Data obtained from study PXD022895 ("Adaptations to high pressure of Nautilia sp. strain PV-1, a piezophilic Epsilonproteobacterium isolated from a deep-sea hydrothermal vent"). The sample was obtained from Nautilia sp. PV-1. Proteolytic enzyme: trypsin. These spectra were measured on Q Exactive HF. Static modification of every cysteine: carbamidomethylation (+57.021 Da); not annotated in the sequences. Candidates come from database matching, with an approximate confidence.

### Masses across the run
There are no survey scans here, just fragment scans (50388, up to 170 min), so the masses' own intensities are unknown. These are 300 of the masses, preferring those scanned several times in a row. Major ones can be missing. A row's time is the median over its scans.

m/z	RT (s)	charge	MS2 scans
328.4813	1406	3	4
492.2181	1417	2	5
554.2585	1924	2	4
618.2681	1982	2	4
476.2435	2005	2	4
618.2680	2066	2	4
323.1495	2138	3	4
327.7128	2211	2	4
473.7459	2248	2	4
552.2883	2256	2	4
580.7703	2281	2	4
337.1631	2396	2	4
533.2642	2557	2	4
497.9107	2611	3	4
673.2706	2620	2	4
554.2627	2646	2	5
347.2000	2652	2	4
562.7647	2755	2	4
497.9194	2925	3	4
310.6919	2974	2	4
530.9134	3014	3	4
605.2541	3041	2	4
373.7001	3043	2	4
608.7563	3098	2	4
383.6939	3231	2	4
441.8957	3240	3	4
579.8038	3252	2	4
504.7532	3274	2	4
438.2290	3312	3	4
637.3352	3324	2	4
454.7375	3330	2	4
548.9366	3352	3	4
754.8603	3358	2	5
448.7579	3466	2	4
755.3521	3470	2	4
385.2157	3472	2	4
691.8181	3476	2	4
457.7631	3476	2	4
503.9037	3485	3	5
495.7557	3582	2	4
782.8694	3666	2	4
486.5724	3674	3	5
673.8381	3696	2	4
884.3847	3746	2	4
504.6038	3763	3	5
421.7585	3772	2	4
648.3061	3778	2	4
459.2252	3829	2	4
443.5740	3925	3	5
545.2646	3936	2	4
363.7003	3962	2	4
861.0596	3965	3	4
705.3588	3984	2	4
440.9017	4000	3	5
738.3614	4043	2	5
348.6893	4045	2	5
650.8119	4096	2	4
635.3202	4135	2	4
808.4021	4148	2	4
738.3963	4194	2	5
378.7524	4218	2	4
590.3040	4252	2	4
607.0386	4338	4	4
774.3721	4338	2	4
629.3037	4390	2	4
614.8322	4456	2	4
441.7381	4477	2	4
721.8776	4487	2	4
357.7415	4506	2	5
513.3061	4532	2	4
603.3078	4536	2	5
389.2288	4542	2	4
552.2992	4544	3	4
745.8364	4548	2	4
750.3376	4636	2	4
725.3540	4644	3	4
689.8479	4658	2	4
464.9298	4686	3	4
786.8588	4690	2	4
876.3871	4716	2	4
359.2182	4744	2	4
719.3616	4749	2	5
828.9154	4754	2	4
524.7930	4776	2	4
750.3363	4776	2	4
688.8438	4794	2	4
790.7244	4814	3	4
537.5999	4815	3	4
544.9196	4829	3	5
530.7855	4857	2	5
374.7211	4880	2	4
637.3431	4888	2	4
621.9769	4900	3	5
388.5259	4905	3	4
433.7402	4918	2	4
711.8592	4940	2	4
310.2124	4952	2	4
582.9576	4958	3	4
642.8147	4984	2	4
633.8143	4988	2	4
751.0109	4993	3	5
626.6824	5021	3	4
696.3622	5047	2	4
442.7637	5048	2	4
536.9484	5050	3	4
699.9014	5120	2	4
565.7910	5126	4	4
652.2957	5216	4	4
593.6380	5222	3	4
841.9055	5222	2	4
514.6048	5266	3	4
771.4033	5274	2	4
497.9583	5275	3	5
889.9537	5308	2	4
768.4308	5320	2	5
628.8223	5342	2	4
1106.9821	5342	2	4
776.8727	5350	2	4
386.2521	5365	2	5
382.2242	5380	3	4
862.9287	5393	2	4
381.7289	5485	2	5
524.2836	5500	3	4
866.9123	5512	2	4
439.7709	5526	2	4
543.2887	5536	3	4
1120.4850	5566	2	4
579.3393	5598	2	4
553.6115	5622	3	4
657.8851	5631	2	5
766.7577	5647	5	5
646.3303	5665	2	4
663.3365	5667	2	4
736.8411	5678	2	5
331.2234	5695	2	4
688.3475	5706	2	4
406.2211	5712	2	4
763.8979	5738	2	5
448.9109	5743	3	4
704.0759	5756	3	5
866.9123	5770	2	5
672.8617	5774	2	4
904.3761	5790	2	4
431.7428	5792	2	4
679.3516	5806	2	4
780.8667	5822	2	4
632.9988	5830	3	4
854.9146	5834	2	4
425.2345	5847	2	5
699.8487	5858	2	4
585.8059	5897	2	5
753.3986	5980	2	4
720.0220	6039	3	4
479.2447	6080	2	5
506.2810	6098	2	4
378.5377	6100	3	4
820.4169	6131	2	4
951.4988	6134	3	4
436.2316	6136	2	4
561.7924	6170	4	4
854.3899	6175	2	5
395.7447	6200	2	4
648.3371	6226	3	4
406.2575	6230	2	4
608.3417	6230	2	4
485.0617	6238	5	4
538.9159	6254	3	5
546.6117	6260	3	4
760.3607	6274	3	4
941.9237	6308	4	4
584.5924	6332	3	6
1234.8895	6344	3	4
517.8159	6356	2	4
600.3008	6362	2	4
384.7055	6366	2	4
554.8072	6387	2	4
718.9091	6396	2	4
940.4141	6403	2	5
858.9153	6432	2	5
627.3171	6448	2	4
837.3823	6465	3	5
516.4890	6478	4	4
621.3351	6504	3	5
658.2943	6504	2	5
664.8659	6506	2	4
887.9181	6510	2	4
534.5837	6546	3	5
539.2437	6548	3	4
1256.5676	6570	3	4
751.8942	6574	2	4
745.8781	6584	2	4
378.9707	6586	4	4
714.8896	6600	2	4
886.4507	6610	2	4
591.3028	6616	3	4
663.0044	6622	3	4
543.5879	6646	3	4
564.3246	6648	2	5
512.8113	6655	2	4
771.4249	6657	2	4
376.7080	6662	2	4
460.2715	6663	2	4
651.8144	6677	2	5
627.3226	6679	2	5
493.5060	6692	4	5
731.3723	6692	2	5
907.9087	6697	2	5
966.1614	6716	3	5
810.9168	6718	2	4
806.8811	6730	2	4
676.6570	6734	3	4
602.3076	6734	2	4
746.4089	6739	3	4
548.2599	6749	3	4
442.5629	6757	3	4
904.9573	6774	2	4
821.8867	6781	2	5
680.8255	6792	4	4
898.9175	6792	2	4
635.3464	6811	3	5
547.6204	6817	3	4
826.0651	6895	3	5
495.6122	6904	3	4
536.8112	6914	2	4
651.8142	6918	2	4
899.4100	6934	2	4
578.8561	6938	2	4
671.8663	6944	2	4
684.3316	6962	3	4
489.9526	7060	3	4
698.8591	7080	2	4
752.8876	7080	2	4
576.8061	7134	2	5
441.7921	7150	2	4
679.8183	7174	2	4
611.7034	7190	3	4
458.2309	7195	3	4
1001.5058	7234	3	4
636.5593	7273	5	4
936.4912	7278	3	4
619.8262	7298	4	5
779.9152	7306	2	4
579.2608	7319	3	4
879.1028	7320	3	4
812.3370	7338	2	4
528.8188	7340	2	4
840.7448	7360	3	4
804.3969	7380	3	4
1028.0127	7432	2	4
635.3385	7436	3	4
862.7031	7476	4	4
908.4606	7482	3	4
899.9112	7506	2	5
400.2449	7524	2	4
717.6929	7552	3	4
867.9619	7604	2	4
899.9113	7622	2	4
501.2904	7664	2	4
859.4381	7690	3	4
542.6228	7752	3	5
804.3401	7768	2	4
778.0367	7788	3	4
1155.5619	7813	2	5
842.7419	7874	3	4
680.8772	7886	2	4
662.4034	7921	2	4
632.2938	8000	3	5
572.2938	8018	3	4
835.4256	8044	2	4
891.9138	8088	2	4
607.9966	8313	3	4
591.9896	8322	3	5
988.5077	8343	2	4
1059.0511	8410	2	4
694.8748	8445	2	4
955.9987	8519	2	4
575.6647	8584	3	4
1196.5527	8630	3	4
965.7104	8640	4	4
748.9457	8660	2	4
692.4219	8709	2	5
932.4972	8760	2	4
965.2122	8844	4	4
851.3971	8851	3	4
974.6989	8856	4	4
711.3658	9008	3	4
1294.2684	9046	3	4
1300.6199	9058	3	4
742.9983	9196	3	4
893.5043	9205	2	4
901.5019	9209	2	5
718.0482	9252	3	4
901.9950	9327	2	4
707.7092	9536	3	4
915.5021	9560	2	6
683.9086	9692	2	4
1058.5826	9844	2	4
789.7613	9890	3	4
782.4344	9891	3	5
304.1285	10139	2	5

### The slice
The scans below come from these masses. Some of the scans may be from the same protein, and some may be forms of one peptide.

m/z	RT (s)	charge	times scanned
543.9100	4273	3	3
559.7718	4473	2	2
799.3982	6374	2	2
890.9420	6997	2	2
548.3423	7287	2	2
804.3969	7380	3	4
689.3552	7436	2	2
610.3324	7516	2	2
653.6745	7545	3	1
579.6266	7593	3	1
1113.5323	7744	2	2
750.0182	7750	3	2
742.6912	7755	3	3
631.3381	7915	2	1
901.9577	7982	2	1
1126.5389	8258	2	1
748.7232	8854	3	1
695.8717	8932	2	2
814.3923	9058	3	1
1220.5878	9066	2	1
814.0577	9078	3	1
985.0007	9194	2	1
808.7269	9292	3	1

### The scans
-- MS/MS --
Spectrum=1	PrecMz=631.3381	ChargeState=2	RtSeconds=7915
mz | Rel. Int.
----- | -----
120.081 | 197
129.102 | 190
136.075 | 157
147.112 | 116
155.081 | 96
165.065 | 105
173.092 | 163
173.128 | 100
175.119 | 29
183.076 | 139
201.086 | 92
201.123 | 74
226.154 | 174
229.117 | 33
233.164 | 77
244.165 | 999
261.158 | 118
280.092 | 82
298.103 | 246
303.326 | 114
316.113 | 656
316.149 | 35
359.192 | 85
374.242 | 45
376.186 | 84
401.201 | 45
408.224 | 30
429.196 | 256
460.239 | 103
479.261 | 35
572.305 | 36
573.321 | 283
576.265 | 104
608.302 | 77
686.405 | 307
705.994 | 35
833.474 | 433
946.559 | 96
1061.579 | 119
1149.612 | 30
Peak assignments: 120.081 = Imm-F; 129.102 = y(1)-H2O; 147.112 = y(1); 173.092 = a(2); 183.076 = b(2)-H2O; 201.086 = b(2); 201.123 = DL-CO internal; 226.154 = y(2)-H2O; 229.117 = DL internal; 233.164 = LF-CO internal; 244.165 = y(2); 261.158 = LF internal; 298.103 = b(3)-H2O; 316.113 = b(3); 316.149 = SDL internal; 359.192 = y(3); 374.242 = LFI internal; 376.186 = DLF internal; 401.201 = a(4); 429.196 = b(4); 460.239 = y(4); 573.321 = y(5); 576.265 = b(5); 686.405 = y(6); 833.474 = y(7); 946.559 = y(8); 1061.579 = y(9)
Sequence: [+42.0106]-ASDLFILTDPK
ID confidence: 90%
From: Uncharacterized protein (NAMH_0388, B9L853, Nautilia profundicola)

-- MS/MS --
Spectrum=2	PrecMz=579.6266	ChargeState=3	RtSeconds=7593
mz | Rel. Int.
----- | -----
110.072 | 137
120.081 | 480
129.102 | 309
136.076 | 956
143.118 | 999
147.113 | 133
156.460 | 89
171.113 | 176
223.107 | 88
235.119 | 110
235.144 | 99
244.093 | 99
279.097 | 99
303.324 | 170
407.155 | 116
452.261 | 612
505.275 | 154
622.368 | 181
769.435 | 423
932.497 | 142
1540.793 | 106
Peak assignments: no assignments
Sequence: not identified

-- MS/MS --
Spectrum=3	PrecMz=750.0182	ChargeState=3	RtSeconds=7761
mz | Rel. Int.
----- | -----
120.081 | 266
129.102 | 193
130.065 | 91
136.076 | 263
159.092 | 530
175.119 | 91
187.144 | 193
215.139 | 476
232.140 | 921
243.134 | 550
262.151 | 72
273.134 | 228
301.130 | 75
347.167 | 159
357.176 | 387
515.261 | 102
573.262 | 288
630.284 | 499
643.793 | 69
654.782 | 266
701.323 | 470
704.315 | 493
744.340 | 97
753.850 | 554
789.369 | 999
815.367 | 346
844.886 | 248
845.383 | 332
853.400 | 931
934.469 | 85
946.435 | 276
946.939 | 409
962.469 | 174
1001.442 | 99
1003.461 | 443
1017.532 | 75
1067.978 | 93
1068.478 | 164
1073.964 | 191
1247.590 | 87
Peak assignments: no assignments
Sequence: unknown

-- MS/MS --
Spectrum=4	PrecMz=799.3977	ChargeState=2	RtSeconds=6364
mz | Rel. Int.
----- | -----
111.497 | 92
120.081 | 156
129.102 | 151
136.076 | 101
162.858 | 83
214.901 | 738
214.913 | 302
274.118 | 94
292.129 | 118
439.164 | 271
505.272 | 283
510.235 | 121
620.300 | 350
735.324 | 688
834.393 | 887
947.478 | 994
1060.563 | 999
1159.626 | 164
Peak assignments: 120.081 = Imm-F; 274.118 = b(3)-H2O; 292.129 = b(3); 439.164 = b(4); 505.272 = y(5); 620.300 = y(6); 735.324 = y(7); 834.393 = y(8); 947.478 = y(9); 1060.563 = y(10); 1159.626 = y(11)
Sequence: FSGM[+15.9949]VLLVDDSATAR
ID confidence: 99%
From: Chemotaxis protein ec 2.7.3 (NAMH_0361, B9L826, Nautilia profundicola)

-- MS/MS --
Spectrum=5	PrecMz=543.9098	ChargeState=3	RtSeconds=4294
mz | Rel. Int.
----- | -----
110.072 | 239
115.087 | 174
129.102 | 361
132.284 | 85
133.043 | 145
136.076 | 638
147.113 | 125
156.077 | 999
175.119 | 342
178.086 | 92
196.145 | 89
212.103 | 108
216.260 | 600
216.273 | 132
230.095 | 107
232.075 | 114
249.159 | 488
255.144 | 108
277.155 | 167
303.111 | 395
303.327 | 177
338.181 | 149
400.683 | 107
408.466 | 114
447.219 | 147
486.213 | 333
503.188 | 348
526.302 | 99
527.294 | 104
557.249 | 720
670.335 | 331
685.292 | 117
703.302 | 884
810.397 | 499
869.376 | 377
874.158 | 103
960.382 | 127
Peak assignments: 110.072 = Imm-H; 133.043 = Imm-C(cam); 136.076 = Imm-Y; 156.077 = y(1); 232.075 = AC internal; 255.144 = y(2); 303.111 = ACA internal; 338.181 = b(3); 400.683 = b(7)^2; 486.213 = y(4); 503.188 = HSYD internal; 557.249 = y(5); 670.335 = y(6); 685.292 = b(6)-H2O; 703.302 = b(6); 960.382 = b(8)
Sequence: SIHSYDPCIACAVH
ID confidence: 99%
From: Quinone-reactive Ni/Fe-hydrogenase large chain (NAMH_0575, B9L8N3, Nautilia profundicola)

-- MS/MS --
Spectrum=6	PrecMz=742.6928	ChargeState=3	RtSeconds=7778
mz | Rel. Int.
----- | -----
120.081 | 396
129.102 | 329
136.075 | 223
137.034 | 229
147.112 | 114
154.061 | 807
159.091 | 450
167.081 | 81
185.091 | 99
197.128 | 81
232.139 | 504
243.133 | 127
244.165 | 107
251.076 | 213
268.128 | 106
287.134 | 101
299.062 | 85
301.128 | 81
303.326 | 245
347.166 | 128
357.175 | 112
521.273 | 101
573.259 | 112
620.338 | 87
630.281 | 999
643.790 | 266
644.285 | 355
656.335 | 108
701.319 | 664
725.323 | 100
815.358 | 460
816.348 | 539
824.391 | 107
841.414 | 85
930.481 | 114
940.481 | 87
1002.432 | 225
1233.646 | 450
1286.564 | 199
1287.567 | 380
Peak assignments: 159.091 = Imm-W; 167.081 = PS-H2O internal; 185.091 = PS internal; 197.128 = VP internal; 232.139 = y(2); 243.133 = b(2); 287.134 = y(5)^2; 301.128 = NW internal; 347.166 = y(3); 357.175 = b(3); 573.259 = y(5); 630.281 = y(6); 643.790 = y(12)^2; 644.285 = y(12)^2 iso1; 701.319 = y(7); 725.323 = b(6)-NH3; 815.358 = y(8); 824.391 = b(7)-NH3; 841.414 = b(7); 940.481 = b(8); 1286.564 = y(12)
Sequence: IENWQAVVPSTWNAGPEDGR
ID confidence: 99%
From: Quinone-reactive Ni/Fe-hydrogenase large chain (NAMH_0575, B9L8N3, Nautilia profundicola)

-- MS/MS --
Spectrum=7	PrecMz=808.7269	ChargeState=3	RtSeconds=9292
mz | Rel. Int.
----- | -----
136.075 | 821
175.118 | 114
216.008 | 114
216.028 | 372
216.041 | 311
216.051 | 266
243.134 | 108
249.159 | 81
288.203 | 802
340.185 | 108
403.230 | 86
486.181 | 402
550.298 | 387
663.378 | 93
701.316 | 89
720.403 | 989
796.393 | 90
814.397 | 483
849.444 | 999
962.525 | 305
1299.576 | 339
Peak assignments: 136.075 = Imm-Y; 175.118 = y(1); 243.134 = EL internal; 288.203 = y(2); 340.185 = PEL internal; 403.230 = y(3); 486.181 = PGSED internal; 550.298 = y(4); 663.378 = y(5); 701.316 = b(6); 720.403 = y(6); 796.393 = b(7)-H2O; 814.397 = b(7); 849.444 = y(7); 962.525 = y(8); 1299.576 = b(12)
Sequence: MPELTELPGSEDYIEGIFDLR
ID confidence: 99%
From: Chemotaxis protein ec 2.7.3 (NAMH_0361, B9L826, Nautilia profundicola)

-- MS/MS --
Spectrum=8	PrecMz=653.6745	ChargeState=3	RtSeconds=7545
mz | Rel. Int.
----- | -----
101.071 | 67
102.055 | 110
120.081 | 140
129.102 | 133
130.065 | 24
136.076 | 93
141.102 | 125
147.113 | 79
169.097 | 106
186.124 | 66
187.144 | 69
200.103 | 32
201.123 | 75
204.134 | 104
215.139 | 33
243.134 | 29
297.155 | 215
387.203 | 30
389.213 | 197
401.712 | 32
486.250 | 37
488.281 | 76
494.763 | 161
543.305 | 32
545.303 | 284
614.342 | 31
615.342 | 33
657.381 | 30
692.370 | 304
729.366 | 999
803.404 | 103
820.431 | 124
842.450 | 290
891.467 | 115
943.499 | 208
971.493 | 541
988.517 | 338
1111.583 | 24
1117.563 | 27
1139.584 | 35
Peak assignments: 101.071 = Imm-Q; 102.055 = Imm-E; 120.081 = Imm-F; 129.102 = y(1)-H2O; 141.102 = PA-CO internal; 147.113 = y(1); 169.097 = PA internal; 186.124 = y(2)-H2O; 200.103 = AQ internal; 201.123 = IS internal; 204.134 = y(2); 215.139 = IE-CO internal; 243.134 = IE internal; 297.155 = PAQ internal; 387.203 = ISW internal; 389.213 = y(4); 486.250 = b(8)^2; 488.281 = y(5); 494.763 = y(10)^2; 543.305 = b(4); 545.303 = y(6); 614.342 = b(5); 692.370 = y(7); 729.366 = b(6); 803.404 = y(8)-NH3; 820.431 = y(8); 842.450 = b(7); 891.467 = y(9); 943.499 = a(8); 971.493 = b(8); 988.517 = y(10); 1111.583 = a(10); 1117.563 = y(11); 1139.584 = b(10)
Sequence: RISWADIEPAQFGVGQGK
ID confidence: 99%
From: Chemotaxis protein ec 2.7.3 (NAMH_0361, B9L826, Nautilia profundicola)

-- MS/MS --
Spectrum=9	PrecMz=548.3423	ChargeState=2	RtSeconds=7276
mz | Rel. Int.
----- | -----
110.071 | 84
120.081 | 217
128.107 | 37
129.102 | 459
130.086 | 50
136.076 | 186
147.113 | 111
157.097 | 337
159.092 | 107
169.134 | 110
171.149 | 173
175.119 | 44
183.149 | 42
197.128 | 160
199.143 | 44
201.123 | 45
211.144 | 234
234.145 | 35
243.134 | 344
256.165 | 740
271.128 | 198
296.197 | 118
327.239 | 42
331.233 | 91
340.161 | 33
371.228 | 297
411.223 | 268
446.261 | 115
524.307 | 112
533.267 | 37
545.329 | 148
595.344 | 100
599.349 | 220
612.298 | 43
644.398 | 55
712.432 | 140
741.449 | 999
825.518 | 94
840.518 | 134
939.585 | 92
Peak assignments: 129.102 = a(2); 130.086 = y(1)-NH3; 147.113 = y(1); 157.097 = b(2); 169.134 = VP-CO internal; 171.149 = VV-CO internal; 197.128 = VP internal; 199.143 = VV internal; 201.123 = y(2)-NH3; 256.165 = b(3); 296.197 = VVP internal; 331.233 = y(3); 371.228 = y(7)^2; 411.223 = PVVD internal; 446.261 = y(4); 524.307 = PVVDL internal; 545.329 = y(5); 595.344 = PVVDLA internal; 644.398 = y(6); 741.449 = y(7); 840.518 = y(8); 939.585 = y(9)
Sequence: GVVVPVVDLAK
ID confidence: 99%
From: Chemotaxis protein ec 2.7.3 (NAMH_0361, B9L826, Nautilia profundicola)

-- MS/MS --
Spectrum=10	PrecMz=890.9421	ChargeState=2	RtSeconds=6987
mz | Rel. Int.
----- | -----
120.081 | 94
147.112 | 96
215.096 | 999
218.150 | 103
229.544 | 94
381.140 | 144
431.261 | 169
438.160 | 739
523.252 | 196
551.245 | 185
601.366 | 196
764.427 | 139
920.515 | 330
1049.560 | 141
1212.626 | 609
Peak assignments: 147.112 = y(1); 218.150 = y(2); 381.140 = b(4)-H2O; 431.261 = y(4); 438.160 = b(5)-H2O; 551.245 = b(6)-H2O; 601.366 = y(6); 764.427 = y(7); 920.515 = y(9); 1049.560 = y(10); 1212.626 = y(11)
Sequence: EPN[+0.9840]GGIYEGVYGINVAK
ID confidence: 90%
From: Chemotaxis protein ec 2.7.3 (NAMH_0361, B9L826, Nautilia profundicola)

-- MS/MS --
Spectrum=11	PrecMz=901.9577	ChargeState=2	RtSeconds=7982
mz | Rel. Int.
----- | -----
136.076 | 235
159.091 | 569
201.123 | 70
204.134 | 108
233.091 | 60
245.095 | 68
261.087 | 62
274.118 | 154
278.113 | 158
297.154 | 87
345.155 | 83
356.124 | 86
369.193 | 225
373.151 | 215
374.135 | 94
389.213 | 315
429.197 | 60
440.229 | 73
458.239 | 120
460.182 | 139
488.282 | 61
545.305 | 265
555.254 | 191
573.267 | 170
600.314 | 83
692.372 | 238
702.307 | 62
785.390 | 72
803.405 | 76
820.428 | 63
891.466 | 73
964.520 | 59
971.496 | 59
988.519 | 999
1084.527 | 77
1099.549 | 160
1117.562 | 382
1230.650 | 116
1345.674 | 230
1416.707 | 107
Against scan 8, this peptide measures about 156.10 Da lighter. Shared peaks include that scan's y(4), y(5), y(6), y(7), y(8), y(9), y(10) and y(11). Shifted by that mass: scan 8's b(5) to 458.239 (b(4) here), b(6) to 573.267 (b(5) here).
Peak assignments: 159.091 = Imm-W; 201.123 = b(2); 204.134 = y(2); 274.118 = SW internal; 297.154 = PAQ internal; 345.155 = SWA internal; 369.193 = b(3)-H2O; 373.151 = WAD internal; 389.213 = y(4); 429.197 = ADIE internal; 440.229 = b(4)-H2O; 458.239 = b(4); 460.182 = SWAD internal; 488.282 = y(5); 545.305 = y(6); 555.254 = b(5)-H2O; 573.267 = b(5); 600.314 = PAQFGV internal; 692.372 = y(7); 803.405 = y(8)-NH3; 820.428 = y(8); 891.466 = y(9); 971.496 = y(10)-NH3; 988.519 = y(10); 1099.549 = y(11)-H2O; 1117.562 = y(11); 1230.650 = y(12); 1345.674 = y(13); 1416.707 = y(14)
Sequence: ISWADIEPAQFGVGQGK
ID confidence: 99%
From: Chemotaxis protein ec 2.7.3 (NAMH_0361, B9L826, Nautilia profundicola)

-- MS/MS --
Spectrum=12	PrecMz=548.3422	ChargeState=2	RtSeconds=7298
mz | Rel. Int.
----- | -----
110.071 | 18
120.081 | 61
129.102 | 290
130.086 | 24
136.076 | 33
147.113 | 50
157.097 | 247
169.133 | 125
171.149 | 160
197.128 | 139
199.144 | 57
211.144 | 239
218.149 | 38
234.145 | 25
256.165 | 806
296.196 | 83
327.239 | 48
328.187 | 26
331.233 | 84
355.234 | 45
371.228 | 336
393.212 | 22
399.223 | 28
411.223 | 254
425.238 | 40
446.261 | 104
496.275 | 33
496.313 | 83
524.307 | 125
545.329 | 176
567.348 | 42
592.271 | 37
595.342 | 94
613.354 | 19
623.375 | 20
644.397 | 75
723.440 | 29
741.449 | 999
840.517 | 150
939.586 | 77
Same precursor as scan 9 and at about the same time. Recurring here: scan 9's y(3), y(4), y(5), y(6), y(7), y(7)^2, y(8) and y(9).
Peak assignments: 129.102 = a(2); 130.086 = y(1)-NH3; 147.113 = y(1); 157.097 = b(2); 169.133 = VP-CO internal; 171.149 = VV-CO internal; 197.128 = VP internal; 199.144 = VV internal; 218.149 = y(2); 256.165 = b(3); 296.196 = VVP internal; 327.239 = a(4); 328.187 = VDL internal; 331.233 = y(3); 355.234 = b(4); 371.228 = y(7)^2; 399.223 = VDLA internal; 411.223 = PVVD internal; 446.261 = y(4); 524.307 = PVVDL internal; 545.329 = y(5); 595.342 = PVVDLA internal; 644.397 = y(6); 723.440 = y(7)-H2O; 741.449 = y(7); 840.517 = y(8); 939.586 = y(9)
Sequence: GVVVPVVDLAK
ID confidence: 99%
From: Chemotaxis protein ec 2.7.3 (NAMH_0361, B9L826, Nautilia profundicola)

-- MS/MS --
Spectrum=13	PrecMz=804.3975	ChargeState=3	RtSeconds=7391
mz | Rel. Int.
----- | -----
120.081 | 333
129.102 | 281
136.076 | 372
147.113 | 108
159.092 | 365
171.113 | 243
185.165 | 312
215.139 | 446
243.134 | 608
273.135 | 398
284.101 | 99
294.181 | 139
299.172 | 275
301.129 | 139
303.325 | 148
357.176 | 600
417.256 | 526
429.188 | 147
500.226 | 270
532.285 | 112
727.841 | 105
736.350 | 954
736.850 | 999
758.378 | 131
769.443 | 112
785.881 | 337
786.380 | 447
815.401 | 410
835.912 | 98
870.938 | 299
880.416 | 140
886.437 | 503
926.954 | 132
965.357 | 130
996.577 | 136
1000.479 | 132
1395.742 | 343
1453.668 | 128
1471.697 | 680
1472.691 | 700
Against scan 6, this peptide measures about 185.11 Da heavier. Recurring here: scan 6's b(2) and b(3). Shifted by that mass: scan 6's y(2) to 417.256 (y(4) here), y(3) to 532.285 (y(5) here), y(5) to 758.378 (y(7) here), y(6) to 815.401 (y(8) here), y(7) to 886.437 (y(9) here).
Peak assignments: 129.102 = y(1)-H2O; 147.113 = y(1); 159.092 = Imm-W; 171.113 = AV internal; 215.139 = a(2); 243.134 = b(2); 273.135 = NW-CO internal; 299.172 = QAV internal; 301.129 = NW internal; 357.176 = b(3); 417.256 = y(4); 429.188 = NWQ internal; 500.226 = NWQA internal; 532.285 = y(5); 727.841 = y(14)-NH3^2; 736.350 = y(14)^2; 736.850 = y(14)^2 iso1; 758.378 = y(7); 785.881 = y(15)^2; 786.380 = y(15)^2 iso1; 815.401 = y(8); 870.938 = y(17)^2; 886.437 = y(9); 1000.479 = y(10); 1471.697 = y(14); 1472.691 = y(14) iso1
Sequence: IENWQAVVPSTWNAGPEDGRGK
ID confidence: 99%
From: Quinone-reactive Ni/Fe-hydrogenase large chain (NAMH_0575, B9L8N3, Nautilia profundicola)

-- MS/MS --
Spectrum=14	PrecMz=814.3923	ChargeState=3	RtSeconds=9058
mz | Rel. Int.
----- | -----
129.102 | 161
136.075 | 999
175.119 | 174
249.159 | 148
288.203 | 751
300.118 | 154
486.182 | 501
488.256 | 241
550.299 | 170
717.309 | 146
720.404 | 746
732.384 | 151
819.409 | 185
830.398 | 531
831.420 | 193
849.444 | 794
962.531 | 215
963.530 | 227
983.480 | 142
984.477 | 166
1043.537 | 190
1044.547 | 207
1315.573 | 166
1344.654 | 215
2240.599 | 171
Peak assignments: 136.075 = Imm-Y; 175.119 = y(1); 288.203 = y(2); 486.182 = PGSED internal; 550.299 = y(4); 717.309 = b(6); 720.404 = y(6); 830.398 = b(7); 849.444 = y(7); 962.531 = y(8); 963.530 = y(8) iso1; 984.477 = b(9); 1315.573 = b(12)
Sequence: M[+15.9949]PELTELPGSEDYIEGIFDLR isolated at M+1
ID confidence: 99%
From: Chemotaxis protein ec 2.7.3 (NAMH_0361, B9L826, Nautilia profundicola)

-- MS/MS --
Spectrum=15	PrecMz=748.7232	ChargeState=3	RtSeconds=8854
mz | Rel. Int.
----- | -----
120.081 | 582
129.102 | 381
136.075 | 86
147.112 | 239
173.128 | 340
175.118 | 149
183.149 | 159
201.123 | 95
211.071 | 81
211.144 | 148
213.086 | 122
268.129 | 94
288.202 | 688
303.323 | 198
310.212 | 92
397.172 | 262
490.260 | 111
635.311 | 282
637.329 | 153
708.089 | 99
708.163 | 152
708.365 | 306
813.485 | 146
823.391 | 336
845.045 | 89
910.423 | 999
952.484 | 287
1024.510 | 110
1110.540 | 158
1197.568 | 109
Peak assignments: 120.081 = Imm-F; 173.128 = SI-CO internal; 175.118 = y(1); 183.149 = IP-CO internal; 201.123 = SI internal; 211.144 = IP internal; 288.202 = y(2); 310.212 = PLV internal; 490.260 = y(4); 637.329 = y(5); 708.365 = y(6); 813.485 = b(7); 823.391 = y(7); 910.423 = y(8); 1110.540 = y(10); 1197.568 = y(11)
Sequence: FKDIPLVFSSSISDAFSDIR
ID confidence: 99%
From: Chemotaxis protein ec 2.7.3 (NAMH_0361, B9L826, Nautilia profundicola)

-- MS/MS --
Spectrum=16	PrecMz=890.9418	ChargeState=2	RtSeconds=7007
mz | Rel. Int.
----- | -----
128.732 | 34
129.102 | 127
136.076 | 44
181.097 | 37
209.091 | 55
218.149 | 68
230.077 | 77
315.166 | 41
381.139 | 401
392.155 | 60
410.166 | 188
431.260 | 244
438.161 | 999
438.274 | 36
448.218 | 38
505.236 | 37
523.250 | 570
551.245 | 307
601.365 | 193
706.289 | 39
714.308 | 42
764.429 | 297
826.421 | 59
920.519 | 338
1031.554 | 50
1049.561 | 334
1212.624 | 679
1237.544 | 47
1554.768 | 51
Same precursor as scan 10 and at about the same time. Shared peaks include that scan's y(2), y(4), y(6), y(7), y(9), y(10) and y(11).
Peak assignments: 129.102 = y(1)-H2O; 136.076 = Imm-Y; 209.091 = b(2)-H2O; 218.149 = y(2); 230.077 = N[+0.9840]GG internal; 381.139 = b(4)-H2O; 431.260 = y(4); 438.161 = b(5)-H2O; 448.218 = YGIN internal; 551.245 = b(6)-H2O; 601.365 = y(6); 714.308 = b(7)-H2O; 764.429 = y(7); 826.421 = y(16)^2; 920.519 = y(9); 1031.554 = y(10)-H2O; 1049.561 = y(10); 1212.624 = y(11); 1237.544 = b(12); 1554.768 = y(15)
Sequence: EPN[+0.9840]GGIYEGVYGINVAK
ID confidence: 95%
From: Chemotaxis protein ec 2.7.3 (NAMH_0361, B9L826, Nautilia profundicola)

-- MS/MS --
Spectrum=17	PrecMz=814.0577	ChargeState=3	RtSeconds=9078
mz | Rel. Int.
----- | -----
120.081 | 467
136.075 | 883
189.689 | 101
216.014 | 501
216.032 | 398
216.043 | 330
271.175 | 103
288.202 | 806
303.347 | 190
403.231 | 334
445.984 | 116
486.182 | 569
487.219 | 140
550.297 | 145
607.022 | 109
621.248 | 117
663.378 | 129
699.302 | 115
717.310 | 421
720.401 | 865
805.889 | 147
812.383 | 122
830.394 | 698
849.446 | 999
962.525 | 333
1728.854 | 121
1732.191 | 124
Against scan 7, the neutral mass is about 15.99 Da heavier. Shared peaks include scan 7's y(2), y(3), y(4), y(5), y(6), y(7) and y(8). Moved by the same mass: that scan's b(6) to 717.310, b(7) to 830.394.
Peak assignments: 120.081 = Imm-F; 136.075 = Imm-Y; 271.175 = y(2)-NH3; 288.202 = y(2); 403.231 = y(3); 486.182 = PGSED internal; 487.219 = b(4); 550.297 = y(4); 663.378 = y(5); 699.302 = b(6)-H2O; 717.310 = b(6); 720.401 = y(6); 805.889 = y(14)^2; 812.383 = b(7)-H2O; 830.394 = b(7); 849.446 = y(7); 962.525 = y(8)
Sequence: M[+15.9949]PELTELPGSEDYIEGIFDLR
ID confidence: 99%
From: Chemotaxis protein ec 2.7.3 (NAMH_0361, B9L826, Nautilia profundicola)

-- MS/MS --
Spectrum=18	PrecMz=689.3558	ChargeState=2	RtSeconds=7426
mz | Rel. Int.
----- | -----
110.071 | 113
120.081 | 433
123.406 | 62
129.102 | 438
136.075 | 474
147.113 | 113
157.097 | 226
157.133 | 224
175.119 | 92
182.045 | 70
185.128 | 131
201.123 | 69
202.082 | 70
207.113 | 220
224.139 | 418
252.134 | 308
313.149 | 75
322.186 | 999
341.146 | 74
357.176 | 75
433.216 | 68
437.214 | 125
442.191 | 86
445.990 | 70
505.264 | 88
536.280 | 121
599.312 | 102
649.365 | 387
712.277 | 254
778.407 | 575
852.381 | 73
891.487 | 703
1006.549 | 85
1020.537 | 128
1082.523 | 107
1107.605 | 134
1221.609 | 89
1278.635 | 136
Peak assignments: 120.081 = Imm-F; 129.102 = a(2); 157.097 = b(2); 175.119 = y(1); 202.082 = SN internal; 322.186 = y(2); 341.146 = b(4)-NH3; 357.176 = NEL internal; 437.214 = y(3); 536.280 = y(4); 649.365 = y(5); 778.407 = y(6); 891.487 = y(7); 1020.537 = y(8); 1221.609 = y(10); 1278.635 = y(11)
Sequence: VGSNELELVDFR
ID confidence: 99%
From: Chemotaxis protein ec 2.7.3 (NAMH_0361, B9L826, Nautilia profundicola)

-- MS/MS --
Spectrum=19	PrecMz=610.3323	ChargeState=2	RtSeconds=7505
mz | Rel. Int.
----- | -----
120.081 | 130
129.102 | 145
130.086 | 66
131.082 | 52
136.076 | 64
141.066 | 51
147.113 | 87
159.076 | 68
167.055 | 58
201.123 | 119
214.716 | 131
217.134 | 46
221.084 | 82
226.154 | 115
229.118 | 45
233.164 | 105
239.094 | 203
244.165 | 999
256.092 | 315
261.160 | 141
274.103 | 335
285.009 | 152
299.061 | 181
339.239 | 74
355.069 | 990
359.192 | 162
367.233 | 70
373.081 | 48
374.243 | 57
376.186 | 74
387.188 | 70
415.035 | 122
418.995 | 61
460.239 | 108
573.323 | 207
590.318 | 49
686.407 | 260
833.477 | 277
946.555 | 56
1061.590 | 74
Relative to scan 1, this peptide measures about 42.01 Da lighter. The peaks in common include that scan's y(2), y(3), y(4), y(5), y(6), y(7), y(8) and y(9). Shifted by that mass: scan 1's b(2) to 159.076, b(3) to 274.103, b(4) to 387.188.
Peak assignments: 120.081 = Imm-F; 129.102 = y(1)-H2O; 130.086 = y(1)-NH3; 131.082 = a(2); 141.066 = b(2)-H2O; 147.113 = y(1); 159.076 = b(2); 201.123 = DL-CO internal; 226.154 = y(2)-H2O; 229.118 = DL internal; 233.164 = LF-CO internal; 244.165 = y(2); 256.092 = b(3)-H2O; 261.160 = LF internal; 274.103 = b(3); 359.192 = y(3); 374.243 = LFI internal; 376.186 = DLF internal; 387.188 = b(4); 460.239 = y(4); 573.323 = y(5); 686.407 = y(6); 833.477 = y(7); 946.555 = y(8); 1061.590 = y(9)
Sequence: ASDLFILTDPK
ID confidence: 99%
From: Uncharacterized protein (NAMH_0388, B9L853, Nautilia profundicola)

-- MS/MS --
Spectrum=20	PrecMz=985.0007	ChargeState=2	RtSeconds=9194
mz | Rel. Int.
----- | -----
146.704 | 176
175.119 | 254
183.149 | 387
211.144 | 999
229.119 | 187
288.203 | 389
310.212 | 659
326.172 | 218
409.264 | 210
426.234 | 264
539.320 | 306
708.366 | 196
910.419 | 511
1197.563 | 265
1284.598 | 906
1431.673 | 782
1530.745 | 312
Relative to scan 15, the neutral mass is about 275.16 Da lighter. Shared peaks include scan 15's y(1), y(2), y(6), y(8) and y(11).
Peak assignments: 175.119 = y(1); 183.149 = IP-CO internal; 211.144 = IP internal; 229.119 = b(2); 288.203 = y(2); 310.212 = PLV internal; 326.172 = b(3); 708.366 = y(6); 910.419 = y(8); 1197.563 = y(11); 1284.598 = y(12); 1431.673 = y(13); 1530.745 = y(14)
Sequence: DIPLVFSSSISDAFSDIR
ID confidence: 99%
From: Chemotaxis protein ec 2.7.3 (NAMH_0361, B9L826, Nautilia profundicola)

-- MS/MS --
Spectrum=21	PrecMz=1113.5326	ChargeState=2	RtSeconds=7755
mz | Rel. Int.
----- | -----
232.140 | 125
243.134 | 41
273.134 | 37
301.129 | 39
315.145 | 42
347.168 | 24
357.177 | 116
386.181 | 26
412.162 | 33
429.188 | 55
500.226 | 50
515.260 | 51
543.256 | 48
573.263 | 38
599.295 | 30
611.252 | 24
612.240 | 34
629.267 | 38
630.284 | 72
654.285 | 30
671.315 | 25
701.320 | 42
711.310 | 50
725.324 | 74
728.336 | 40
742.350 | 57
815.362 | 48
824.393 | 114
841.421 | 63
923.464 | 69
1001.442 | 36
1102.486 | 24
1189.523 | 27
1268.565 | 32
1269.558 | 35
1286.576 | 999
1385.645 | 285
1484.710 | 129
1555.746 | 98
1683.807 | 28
Same neutral mass as scan 6, in a different charge state and at about the same time. Shared peaks include that scan's b(7), y(2), y(3), y(5), y(6), y(7), y(8) and y(12).
Peak assignments: 232.140 = y(2); 243.134 = b(2); 273.134 = NW-CO internal; 301.129 = NW internal; 315.145 = WQ internal; 347.168 = y(3); 357.177 = b(3); 386.181 = WQA internal; 429.188 = NWQ internal; 500.226 = NWQA internal; 515.260 = a(4); 543.256 = b(4); 573.263 = y(5); 630.284 = y(6); 654.285 = b(5)-NH3; 671.315 = b(5); 701.320 = y(7); 725.324 = b(6)-NH3; 742.350 = b(6); 815.362 = y(8); 824.393 = b(7)-NH3; 841.421 = b(7); 923.464 = b(8)-NH3; 1001.442 = y(9); 1102.486 = y(10); 1189.523 = y(11); 1268.565 = y(12)-H2O; 1269.558 = y(12)-NH3; 1286.576 = y(12); 1385.645 = y(13); 1484.710 = y(14); 1555.746 = y(15); 1683.807 = y(16)
Sequence: IENWQAVVPSTWNAGPEDGR
ID confidence: 99%
From: Quinone-reactive Ni/Fe-hydrogenase large chain (NAMH_0575, B9L8N3, Nautilia profundicola)

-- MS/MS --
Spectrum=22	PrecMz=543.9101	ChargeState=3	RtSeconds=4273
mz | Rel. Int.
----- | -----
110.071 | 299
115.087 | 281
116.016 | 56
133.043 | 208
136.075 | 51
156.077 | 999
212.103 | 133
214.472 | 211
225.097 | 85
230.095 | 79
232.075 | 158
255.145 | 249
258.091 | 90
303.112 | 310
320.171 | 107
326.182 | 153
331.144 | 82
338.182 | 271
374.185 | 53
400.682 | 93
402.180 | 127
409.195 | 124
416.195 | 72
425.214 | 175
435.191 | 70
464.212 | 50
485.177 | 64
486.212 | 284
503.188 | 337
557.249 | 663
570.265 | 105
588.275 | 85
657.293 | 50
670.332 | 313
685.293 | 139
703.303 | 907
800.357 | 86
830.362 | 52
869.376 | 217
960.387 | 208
The same precursor as scan 5 and at about the same time. Recurring here: that scan's b(6), b(7)^2, b(8), y(1), y(2), y(4), y(5) and y(6).
Peak assignments: 110.071 = Imm-H; 133.043 = Imm-C(cam); 136.075 = Imm-Y; 156.077 = y(1); 225.097 = HS internal; 230.095 = PC-CO internal; 232.075 = AC internal; 255.145 = y(2); 258.091 = PC internal; 303.112 = ACA internal; 320.171 = b(3)-H2O; 326.182 = y(3); 331.144 = CAV internal; 338.182 = b(3); 400.682 = b(7)^2; 402.180 = ACAV internal; 416.195 = IACA internal; 425.214 = b(4); 464.212 = y(8)^2; 486.212 = y(4); 503.188 = HSYD internal; 557.249 = y(5); 570.265 = b(5)-H2O; 588.275 = b(5); 670.332 = y(6); 685.293 = b(6)-H2O; 703.303 = b(6); 800.357 = b(7); 830.362 = y(7); 960.387 = b(8)
Sequence: SIHSYDPCIACAVH
ID confidence: 99%
From: Quinone-reactive Ni/Fe-hydrogenase large chain (NAMH_0575, B9L8N3, Nautilia profundicola)

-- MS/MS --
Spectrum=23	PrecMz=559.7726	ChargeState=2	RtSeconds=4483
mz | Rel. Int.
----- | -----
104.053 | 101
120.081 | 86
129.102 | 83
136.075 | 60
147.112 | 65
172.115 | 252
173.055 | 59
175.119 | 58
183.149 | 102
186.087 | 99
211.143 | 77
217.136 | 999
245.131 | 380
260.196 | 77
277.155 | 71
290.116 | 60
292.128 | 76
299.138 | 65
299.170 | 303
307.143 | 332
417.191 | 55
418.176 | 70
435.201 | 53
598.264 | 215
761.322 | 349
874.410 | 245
Peak assignments: 104.053 = Imm-M; 129.102 = y(1)-H2O; 136.075 = Imm-Y; 147.112 = y(1); 217.136 = a(2); 245.131 = b(2); 277.155 = IY internal; 290.116 = y(2)-NH3; 292.128 = YQ internal; 307.143 = y(2); 417.191 = y(3)-H2O; 418.176 = y(3)-NH3; 435.201 = y(3); 598.264 = y(4); 761.322 = y(5); 874.410 = y(6)
Sequence: MIIYYQCK
ID confidence: 99%
From: Uncharacterized protein (NAMH_0388, B9L853, Nautilia profundicola)

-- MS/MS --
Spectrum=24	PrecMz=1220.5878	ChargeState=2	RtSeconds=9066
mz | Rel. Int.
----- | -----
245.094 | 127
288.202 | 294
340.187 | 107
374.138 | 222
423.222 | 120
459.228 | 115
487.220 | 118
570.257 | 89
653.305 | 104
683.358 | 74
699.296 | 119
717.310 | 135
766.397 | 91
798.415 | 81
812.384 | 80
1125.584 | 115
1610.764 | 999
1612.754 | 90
The same neutral mass as scan 17, at another charge and at about the same time. Recurring here: that scan's b(4), b(6) and y(2).
Peak assignments: 245.094 = b(2); 288.202 = y(2); 340.187 = PEL internal; 374.138 = b(3); 423.222 = b(4)-CH4SO; 459.228 = a(4); 487.220 = b(4); 570.257 = b(5)-H2O; 683.358 = PELTEL internal; 699.296 = b(6)-H2O; 717.310 = b(6); 766.397 = b(7)-CH4SO; 812.384 = b(7)-H2O; 1125.584 = y(9); 1610.764 = y(14)
Sequence: M[+15.9949]PELTELPGSEDYIEGIFDLR
ID confidence: 90%
From: Chemotaxis protein ec 2.7.3 (NAMH_0361, B9L826, Nautilia profundicola)

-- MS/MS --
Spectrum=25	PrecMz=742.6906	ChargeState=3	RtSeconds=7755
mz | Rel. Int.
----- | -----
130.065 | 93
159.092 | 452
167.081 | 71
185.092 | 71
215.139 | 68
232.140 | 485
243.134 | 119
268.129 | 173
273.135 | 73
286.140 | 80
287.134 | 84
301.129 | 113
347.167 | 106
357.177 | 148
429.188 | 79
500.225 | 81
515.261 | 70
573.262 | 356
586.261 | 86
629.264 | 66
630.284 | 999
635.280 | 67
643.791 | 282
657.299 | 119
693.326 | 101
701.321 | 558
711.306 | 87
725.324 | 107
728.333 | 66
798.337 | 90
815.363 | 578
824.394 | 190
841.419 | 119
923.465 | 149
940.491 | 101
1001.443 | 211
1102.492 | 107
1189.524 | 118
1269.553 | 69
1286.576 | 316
Same neutral mass as scan 21, in a different charge state and at about the same time. The peaks in common include that scan's y(5), y(6), y(7), y(8), y(9), y(10), y(11) and y(12).
Peak assignments: 159.092 = Imm-W; 167.081 = PS-H2O internal; 185.092 = PS internal; 215.139 = a(2); 232.140 = y(2); 243.134 = b(2); 268.129 = PST-H2O internal; 273.135 = NW-CO internal; 286.140 = PST internal; 287.134 = y(5)^2; 301.129 = NW internal; 347.167 = y(3); 357.177 = b(3); 429.188 = NWQ internal; 500.225 = NWQA internal; 573.262 = y(5); 586.261 = y(11)-H2O^2; 630.284 = y(6); 635.280 = y(12)-NH3^2; 643.791 = y(12)^2; 657.299 = PSTWNA internal; 693.326 = y(13)^2; 701.321 = y(7); 725.324 = b(6)-NH3; 798.337 = y(8)-NH3; 815.363 = y(8); 824.394 = b(7)-NH3; 841.419 = b(7); 923.465 = b(8)-NH3; 940.491 = b(8); 1001.443 = y(9); 1102.492 = y(10); 1189.524 = y(11); 1269.553 = y(12)-NH3; 1286.576 = y(12)
Sequence: IENWQAVVPSTWNAGPEDGR
ID confidence: 99%
From: Quinone-reactive Ni/Fe-hydrogenase large chain (NAMH_0575, B9L8N3, Nautilia profundicola)

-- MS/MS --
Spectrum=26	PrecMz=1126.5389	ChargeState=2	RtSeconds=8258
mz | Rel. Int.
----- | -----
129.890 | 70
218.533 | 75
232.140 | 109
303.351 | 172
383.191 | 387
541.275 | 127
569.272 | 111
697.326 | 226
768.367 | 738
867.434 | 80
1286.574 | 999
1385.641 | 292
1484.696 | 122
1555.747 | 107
Peak assignments: 232.140 = y(2); 383.191 = b(3); 541.275 = a(4); 569.272 = b(4); 697.326 = b(5); 768.367 = b(6); 867.434 = b(7); 1286.574 = y(12); 1385.641 = y(13); 1555.747 = y(15)
Sequence: [+26.0157]-IENWQAVVPSTWNAGPEDGR
ID confidence: 40%
From: Quinone-reactive Ni/Fe-hydrogenase large chain (NAMH_0575, B9L8N3, Nautilia profundicola), if the peptide is right

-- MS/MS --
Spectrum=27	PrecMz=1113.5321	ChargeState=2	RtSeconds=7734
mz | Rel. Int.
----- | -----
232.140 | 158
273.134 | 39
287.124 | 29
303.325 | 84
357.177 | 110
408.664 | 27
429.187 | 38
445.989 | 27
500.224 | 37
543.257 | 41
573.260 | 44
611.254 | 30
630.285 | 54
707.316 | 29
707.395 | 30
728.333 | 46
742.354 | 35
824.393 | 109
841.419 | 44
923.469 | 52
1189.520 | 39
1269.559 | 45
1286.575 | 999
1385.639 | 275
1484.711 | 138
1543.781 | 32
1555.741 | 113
The same neutral mass as scan 25, at another charge and at about the same time. Shared peaks include that scan's b(3), b(7), y(2), y(5), y(6), y(11) and y(12).
Peak assignments: 232.140 = y(2); 357.177 = b(3); 429.187 = NWQ internal; 500.224 = NWQA internal; 543.257 = b(4); 573.260 = y(5); 630.285 = y(6); 742.354 = b(6); 824.393 = b(7)-NH3; 841.419 = b(7); 923.469 = b(8)-NH3; 1189.520 = y(11); 1269.559 = y(12)-NH3; 1286.575 = y(12); 1385.639 = y(13); 1484.711 = y(14); 1555.741 = y(15)
Sequence: IENWQAVVPSTWNAGPEDGR
ID confidence: 99%
From: Quinone-reactive Ni/Fe-hydrogenase large chain (NAMH_0575, B9L8N3, Nautilia profundicola)

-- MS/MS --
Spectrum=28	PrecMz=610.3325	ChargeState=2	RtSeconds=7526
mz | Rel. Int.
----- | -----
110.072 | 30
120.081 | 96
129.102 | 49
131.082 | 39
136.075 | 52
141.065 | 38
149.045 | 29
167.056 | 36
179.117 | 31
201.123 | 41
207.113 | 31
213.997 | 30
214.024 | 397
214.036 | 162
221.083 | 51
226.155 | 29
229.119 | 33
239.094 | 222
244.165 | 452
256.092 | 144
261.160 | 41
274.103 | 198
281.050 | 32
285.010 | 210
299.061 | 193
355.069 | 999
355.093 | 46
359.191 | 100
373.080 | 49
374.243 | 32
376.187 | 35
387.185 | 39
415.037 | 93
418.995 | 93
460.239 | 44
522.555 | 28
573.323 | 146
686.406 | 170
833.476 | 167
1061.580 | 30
The same precursor as scan 19 and at about the same time. Shared peaks include scan 19's b(4), y(2), y(3), y(4), y(5), y(6), y(7) and y(9).
Peak assignments: 120.081 = Imm-F; 129.102 = y(1)-H2O; 131.082 = a(2); 141.065 = b(2)-H2O; 226.155 = y(2)-H2O; 244.165 = y(2); 256.092 = b(3)-H2O; 274.103 = b(3); 359.191 = y(3); 374.243 = LFI internal; 376.187 = DLF internal; 387.185 = b(4); 460.239 = y(4); 573.323 = y(5); 686.406 = y(6); 833.476 = y(7); 1061.580 = y(9)
Sequence: ASDLFILTDPK
ID confidence: 99%
From: Uncharacterized protein (NAMH_0388, B9L853, Nautilia profundicola)

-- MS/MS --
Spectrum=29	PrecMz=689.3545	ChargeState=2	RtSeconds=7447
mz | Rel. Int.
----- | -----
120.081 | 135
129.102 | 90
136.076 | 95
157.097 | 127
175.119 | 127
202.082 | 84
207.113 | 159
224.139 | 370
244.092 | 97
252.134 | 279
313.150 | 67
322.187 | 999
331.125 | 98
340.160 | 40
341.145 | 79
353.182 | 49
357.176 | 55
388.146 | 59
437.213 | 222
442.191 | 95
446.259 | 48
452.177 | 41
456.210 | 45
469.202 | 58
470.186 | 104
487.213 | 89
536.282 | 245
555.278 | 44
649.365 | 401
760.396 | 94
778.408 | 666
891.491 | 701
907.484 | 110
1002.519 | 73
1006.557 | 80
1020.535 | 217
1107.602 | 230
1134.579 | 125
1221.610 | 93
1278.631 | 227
Same precursor as scan 18 and at about the same time. Recurring here: that scan's y(3), y(4), y(5), y(6), y(7), y(8), y(10) and y(11).
Peak assignments: 120.081 = Imm-F; 129.102 = a(2); 157.097 = b(2); 175.119 = y(1); 202.082 = SN internal; 244.092 = NE internal; 322.187 = y(2); 331.125 = SNE internal; 340.160 = b(4)-H2O; 341.145 = b(4)-NH3; 357.176 = NEL internal; 388.146 = GSNE internal; 437.213 = y(3); 469.202 = b(5)-H2O; 470.186 = b(5)-NH3; 487.213 = b(5); 536.282 = y(4); 649.365 = y(5); 760.396 = y(6)-H2O; 778.408 = y(6); 891.491 = y(7); 1002.519 = y(8)-H2O; 1020.535 = y(8); 1134.579 = y(9); 1221.610 = y(10); 1278.631 = y(11)
Sequence: VGSNELELVDFR
ID confidence: 99%
From: Chemotaxis protein ec 2.7.3 (NAMH_0361, B9L826, Nautilia profundicola)

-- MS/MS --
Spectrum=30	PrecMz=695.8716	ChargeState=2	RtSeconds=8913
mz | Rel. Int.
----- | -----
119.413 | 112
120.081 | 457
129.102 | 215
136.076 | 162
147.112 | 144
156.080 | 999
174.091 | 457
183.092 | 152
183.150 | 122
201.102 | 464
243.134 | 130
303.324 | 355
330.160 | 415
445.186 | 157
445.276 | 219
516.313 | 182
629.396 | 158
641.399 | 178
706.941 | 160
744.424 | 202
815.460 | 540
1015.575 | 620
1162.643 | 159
Peak assignments: no assignments
Sequence: no reliable match

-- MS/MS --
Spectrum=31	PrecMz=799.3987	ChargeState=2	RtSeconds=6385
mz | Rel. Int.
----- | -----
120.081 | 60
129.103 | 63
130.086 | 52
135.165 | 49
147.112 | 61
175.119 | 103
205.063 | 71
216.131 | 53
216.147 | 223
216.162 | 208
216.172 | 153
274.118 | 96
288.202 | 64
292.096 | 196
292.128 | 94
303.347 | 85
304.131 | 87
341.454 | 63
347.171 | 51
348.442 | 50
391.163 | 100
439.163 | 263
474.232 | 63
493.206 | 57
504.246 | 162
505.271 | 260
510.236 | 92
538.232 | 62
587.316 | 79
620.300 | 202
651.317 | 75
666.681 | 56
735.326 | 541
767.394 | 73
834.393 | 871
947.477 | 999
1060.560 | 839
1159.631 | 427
Same precursor as scan 4 and at about the same time. The peaks in common include that scan's b(4), y(5), y(6), y(7), y(8), y(9), y(10) and y(11).
Peak assignments: 120.081 = Imm-F; 175.119 = y(1); 205.063 = GM[+15.9949] internal; 274.118 = b(3)-H2O; 292.096 = SGM[+15.9949] internal; 292.128 = b(3); 304.131 = GM[+15.9949]V internal; 391.163 = SGM[+15.9949]V internal; 439.163 = b(4); 474.232 = b(5)-CH4SO; 505.271 = y(5); 510.236 = a(5); 538.232 = b(5); 587.316 = b(6)-CH4SO; 620.300 = y(6); 651.317 = b(6); 735.326 = y(7); 767.394 = parent-CH4SO^2; 834.393 = y(8); 947.477 = y(9); 1060.560 = y(10); 1159.631 = y(11)
Sequence: FSGM[+15.9949]VLLVDDSATAR
ID confidence: 99%
From: Chemotaxis protein ec 2.7.3 (NAMH_0361, B9L826, Nautilia profundicola)

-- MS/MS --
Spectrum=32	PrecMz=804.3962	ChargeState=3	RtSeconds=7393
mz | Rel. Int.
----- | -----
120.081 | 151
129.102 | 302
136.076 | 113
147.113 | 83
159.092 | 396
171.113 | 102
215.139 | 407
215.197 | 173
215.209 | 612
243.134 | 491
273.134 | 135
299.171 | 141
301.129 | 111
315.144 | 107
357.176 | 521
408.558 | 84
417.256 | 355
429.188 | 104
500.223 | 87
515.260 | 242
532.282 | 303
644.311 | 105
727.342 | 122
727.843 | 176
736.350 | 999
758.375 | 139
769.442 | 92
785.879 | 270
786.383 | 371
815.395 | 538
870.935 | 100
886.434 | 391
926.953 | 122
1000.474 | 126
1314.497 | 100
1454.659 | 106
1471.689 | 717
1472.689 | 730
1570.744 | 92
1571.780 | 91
Same precursor as scan 13 and at about the same time. Shared peaks include that scan's y(7), y(8), y(9), y(10), y(14), y(14)^2, y(15)^2 and y(17)^2.
Peak assignments: 129.102 = y(1)-H2O; 147.113 = y(1); 159.092 = Imm-W; 171.113 = AV internal; 215.139 = a(2); 243.134 = b(2); 273.134 = NW-CO internal; 299.171 = QAV internal; 301.129 = NW internal; 315.144 = WQ internal; 357.176 = b(3); 417.256 = y(4); 429.188 = NWQ internal; 500.223 = NWQA internal; 515.260 = y(5)-NH3; 532.282 = y(5); 644.311 = y(12)^2; 727.342 = y(14)-H2O^2; 727.843 = y(14)-NH3^2; 736.350 = y(14)^2; 758.375 = y(7); 785.879 = y(15)^2; 786.383 = y(15)^2 iso1; 815.395 = y(8); 870.935 = y(17)^2; 886.434 = y(9); 1000.474 = y(10); 1454.659 = y(14)-NH3; 1471.689 = y(14); 1472.689 = y(14) iso1; 1570.744 = y(15)
Sequence: IENWQAVVPSTWNAGPEDGRGK
ID confidence: 99%
From: Quinone-reactive Ni/Fe-hydrogenase large chain (NAMH_0575, B9L8N3, Nautilia profundicola)

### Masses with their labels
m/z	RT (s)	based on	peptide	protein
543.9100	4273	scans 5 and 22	SIHSYDPCIACAVH	Quinone-reactive Ni/Fe-hydrogenase large chain (B9L8N3)
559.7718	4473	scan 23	MIIYYQCK	Uncharacterized protein (B9L853)
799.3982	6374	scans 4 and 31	FSGM[+15.9949]VLLVDDSATAR	Chemotaxis protein ec 2.7.3 (B9L826)
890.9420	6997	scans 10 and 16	EPN[+0.9840]GGIYEGVYGINVAK	Chemotaxis protein ec 2.7.3 (B9L826)
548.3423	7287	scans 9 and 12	GVVVPVVDLAK	Chemotaxis protein ec 2.7.3 (B9L826)
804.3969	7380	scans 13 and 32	IENWQAVVPSTWNAGPEDGRGK	Quinone-reactive Ni/Fe-hydrogenase large chain (B9L8N3)
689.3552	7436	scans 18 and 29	VGSNELELVDFR	Chemotaxis protein ec 2.7.3 (B9L826)
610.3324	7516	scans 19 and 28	ASDLFILTDPK	Uncharacterized protein (B9L853)
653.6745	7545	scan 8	RISWADIEPAQFGVGQGK	Chemotaxis protein ec 2.7.3 (B9L826)
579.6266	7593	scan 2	not assigned	-
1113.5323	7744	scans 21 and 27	IENWQAVVPSTWNAGPEDGR	Quinone-reactive Ni/Fe-hydrogenase large chain (B9L8N3)
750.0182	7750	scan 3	not assigned	-
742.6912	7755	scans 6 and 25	IENWQAVVPSTWNAGPEDGR	Quinone-reactive Ni/Fe-hydrogenase large chain (B9L8N3)
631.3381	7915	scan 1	[+42.0106]-ASDLFILTDPK	Uncharacterized protein (B9L853)
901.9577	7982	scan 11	ISWADIEPAQFGVGQGK	Chemotaxis protein ec 2.7.3 (B9L826)
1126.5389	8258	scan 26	[+26.0157]-IENWQAVVPSTWNAGPEDGR (only a guess)	Quinone-reactive Ni/Fe-hydrogenase large chain (B9L8N3), if the peptide is right
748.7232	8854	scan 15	FKDIPLVFSSSISDAFSDIR	Chemotaxis protein ec 2.7.3 (B9L826)
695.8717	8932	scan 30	not assigned	-
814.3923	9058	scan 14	M[+15.9949]PELTELPGSEDYIEGIFDLR isolated at M+1	Chemotaxis protein ec 2.7.3 (B9L826)
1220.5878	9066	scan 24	M[+15.9949]PELTELPGSEDYIEGIFDLR	Chemotaxis protein ec 2.7.3 (B9L826)
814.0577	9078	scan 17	M[+15.9949]PELTELPGSEDYIEGIFDLR	Chemotaxis protein ec 2.7.3 (B9L826)
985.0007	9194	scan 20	DIPLVFSSSISDAFSDIR	Chemotaxis protein ec 2.7.3 (B9L826)
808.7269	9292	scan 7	MPELTELPGSEDYIEGIFDLR	Chemotaxis protein ec 2.7.3 (B9L826)

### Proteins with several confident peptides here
- Scans 1, 19, 23 and 28: 2 peptides of Uncharacterized protein (NAMH_0388, B9L853, Nautilia profundicola). These scans cover residues 98-108 and 121-128 of its 128 residues.
- Scans 4, 7, 8, 9, 10, 11, 12, 14, 15, 16, 17, 18, 20, 24, 29 and 31: 9 peptides of Chemotaxis protein ec 2.7.3 (NAMH_0361, B9L826, Nautilia profundicola). These scans cover residues 8-19, 24-40, 47-78, 118-135, 182-196 and 265-284 of its 316 residues.
- Scans 5, 6, 13, 21, 22, 25, 27 and 32: 3 peptides of Quinone-reactive Ni/Fe-hydrogenase large chain (NAMH_0575, B9L8N3, Nautilia profundicola). These scans cover residues 499-520 and 545-558 of its 579 residues. Scan 26 may belong here too.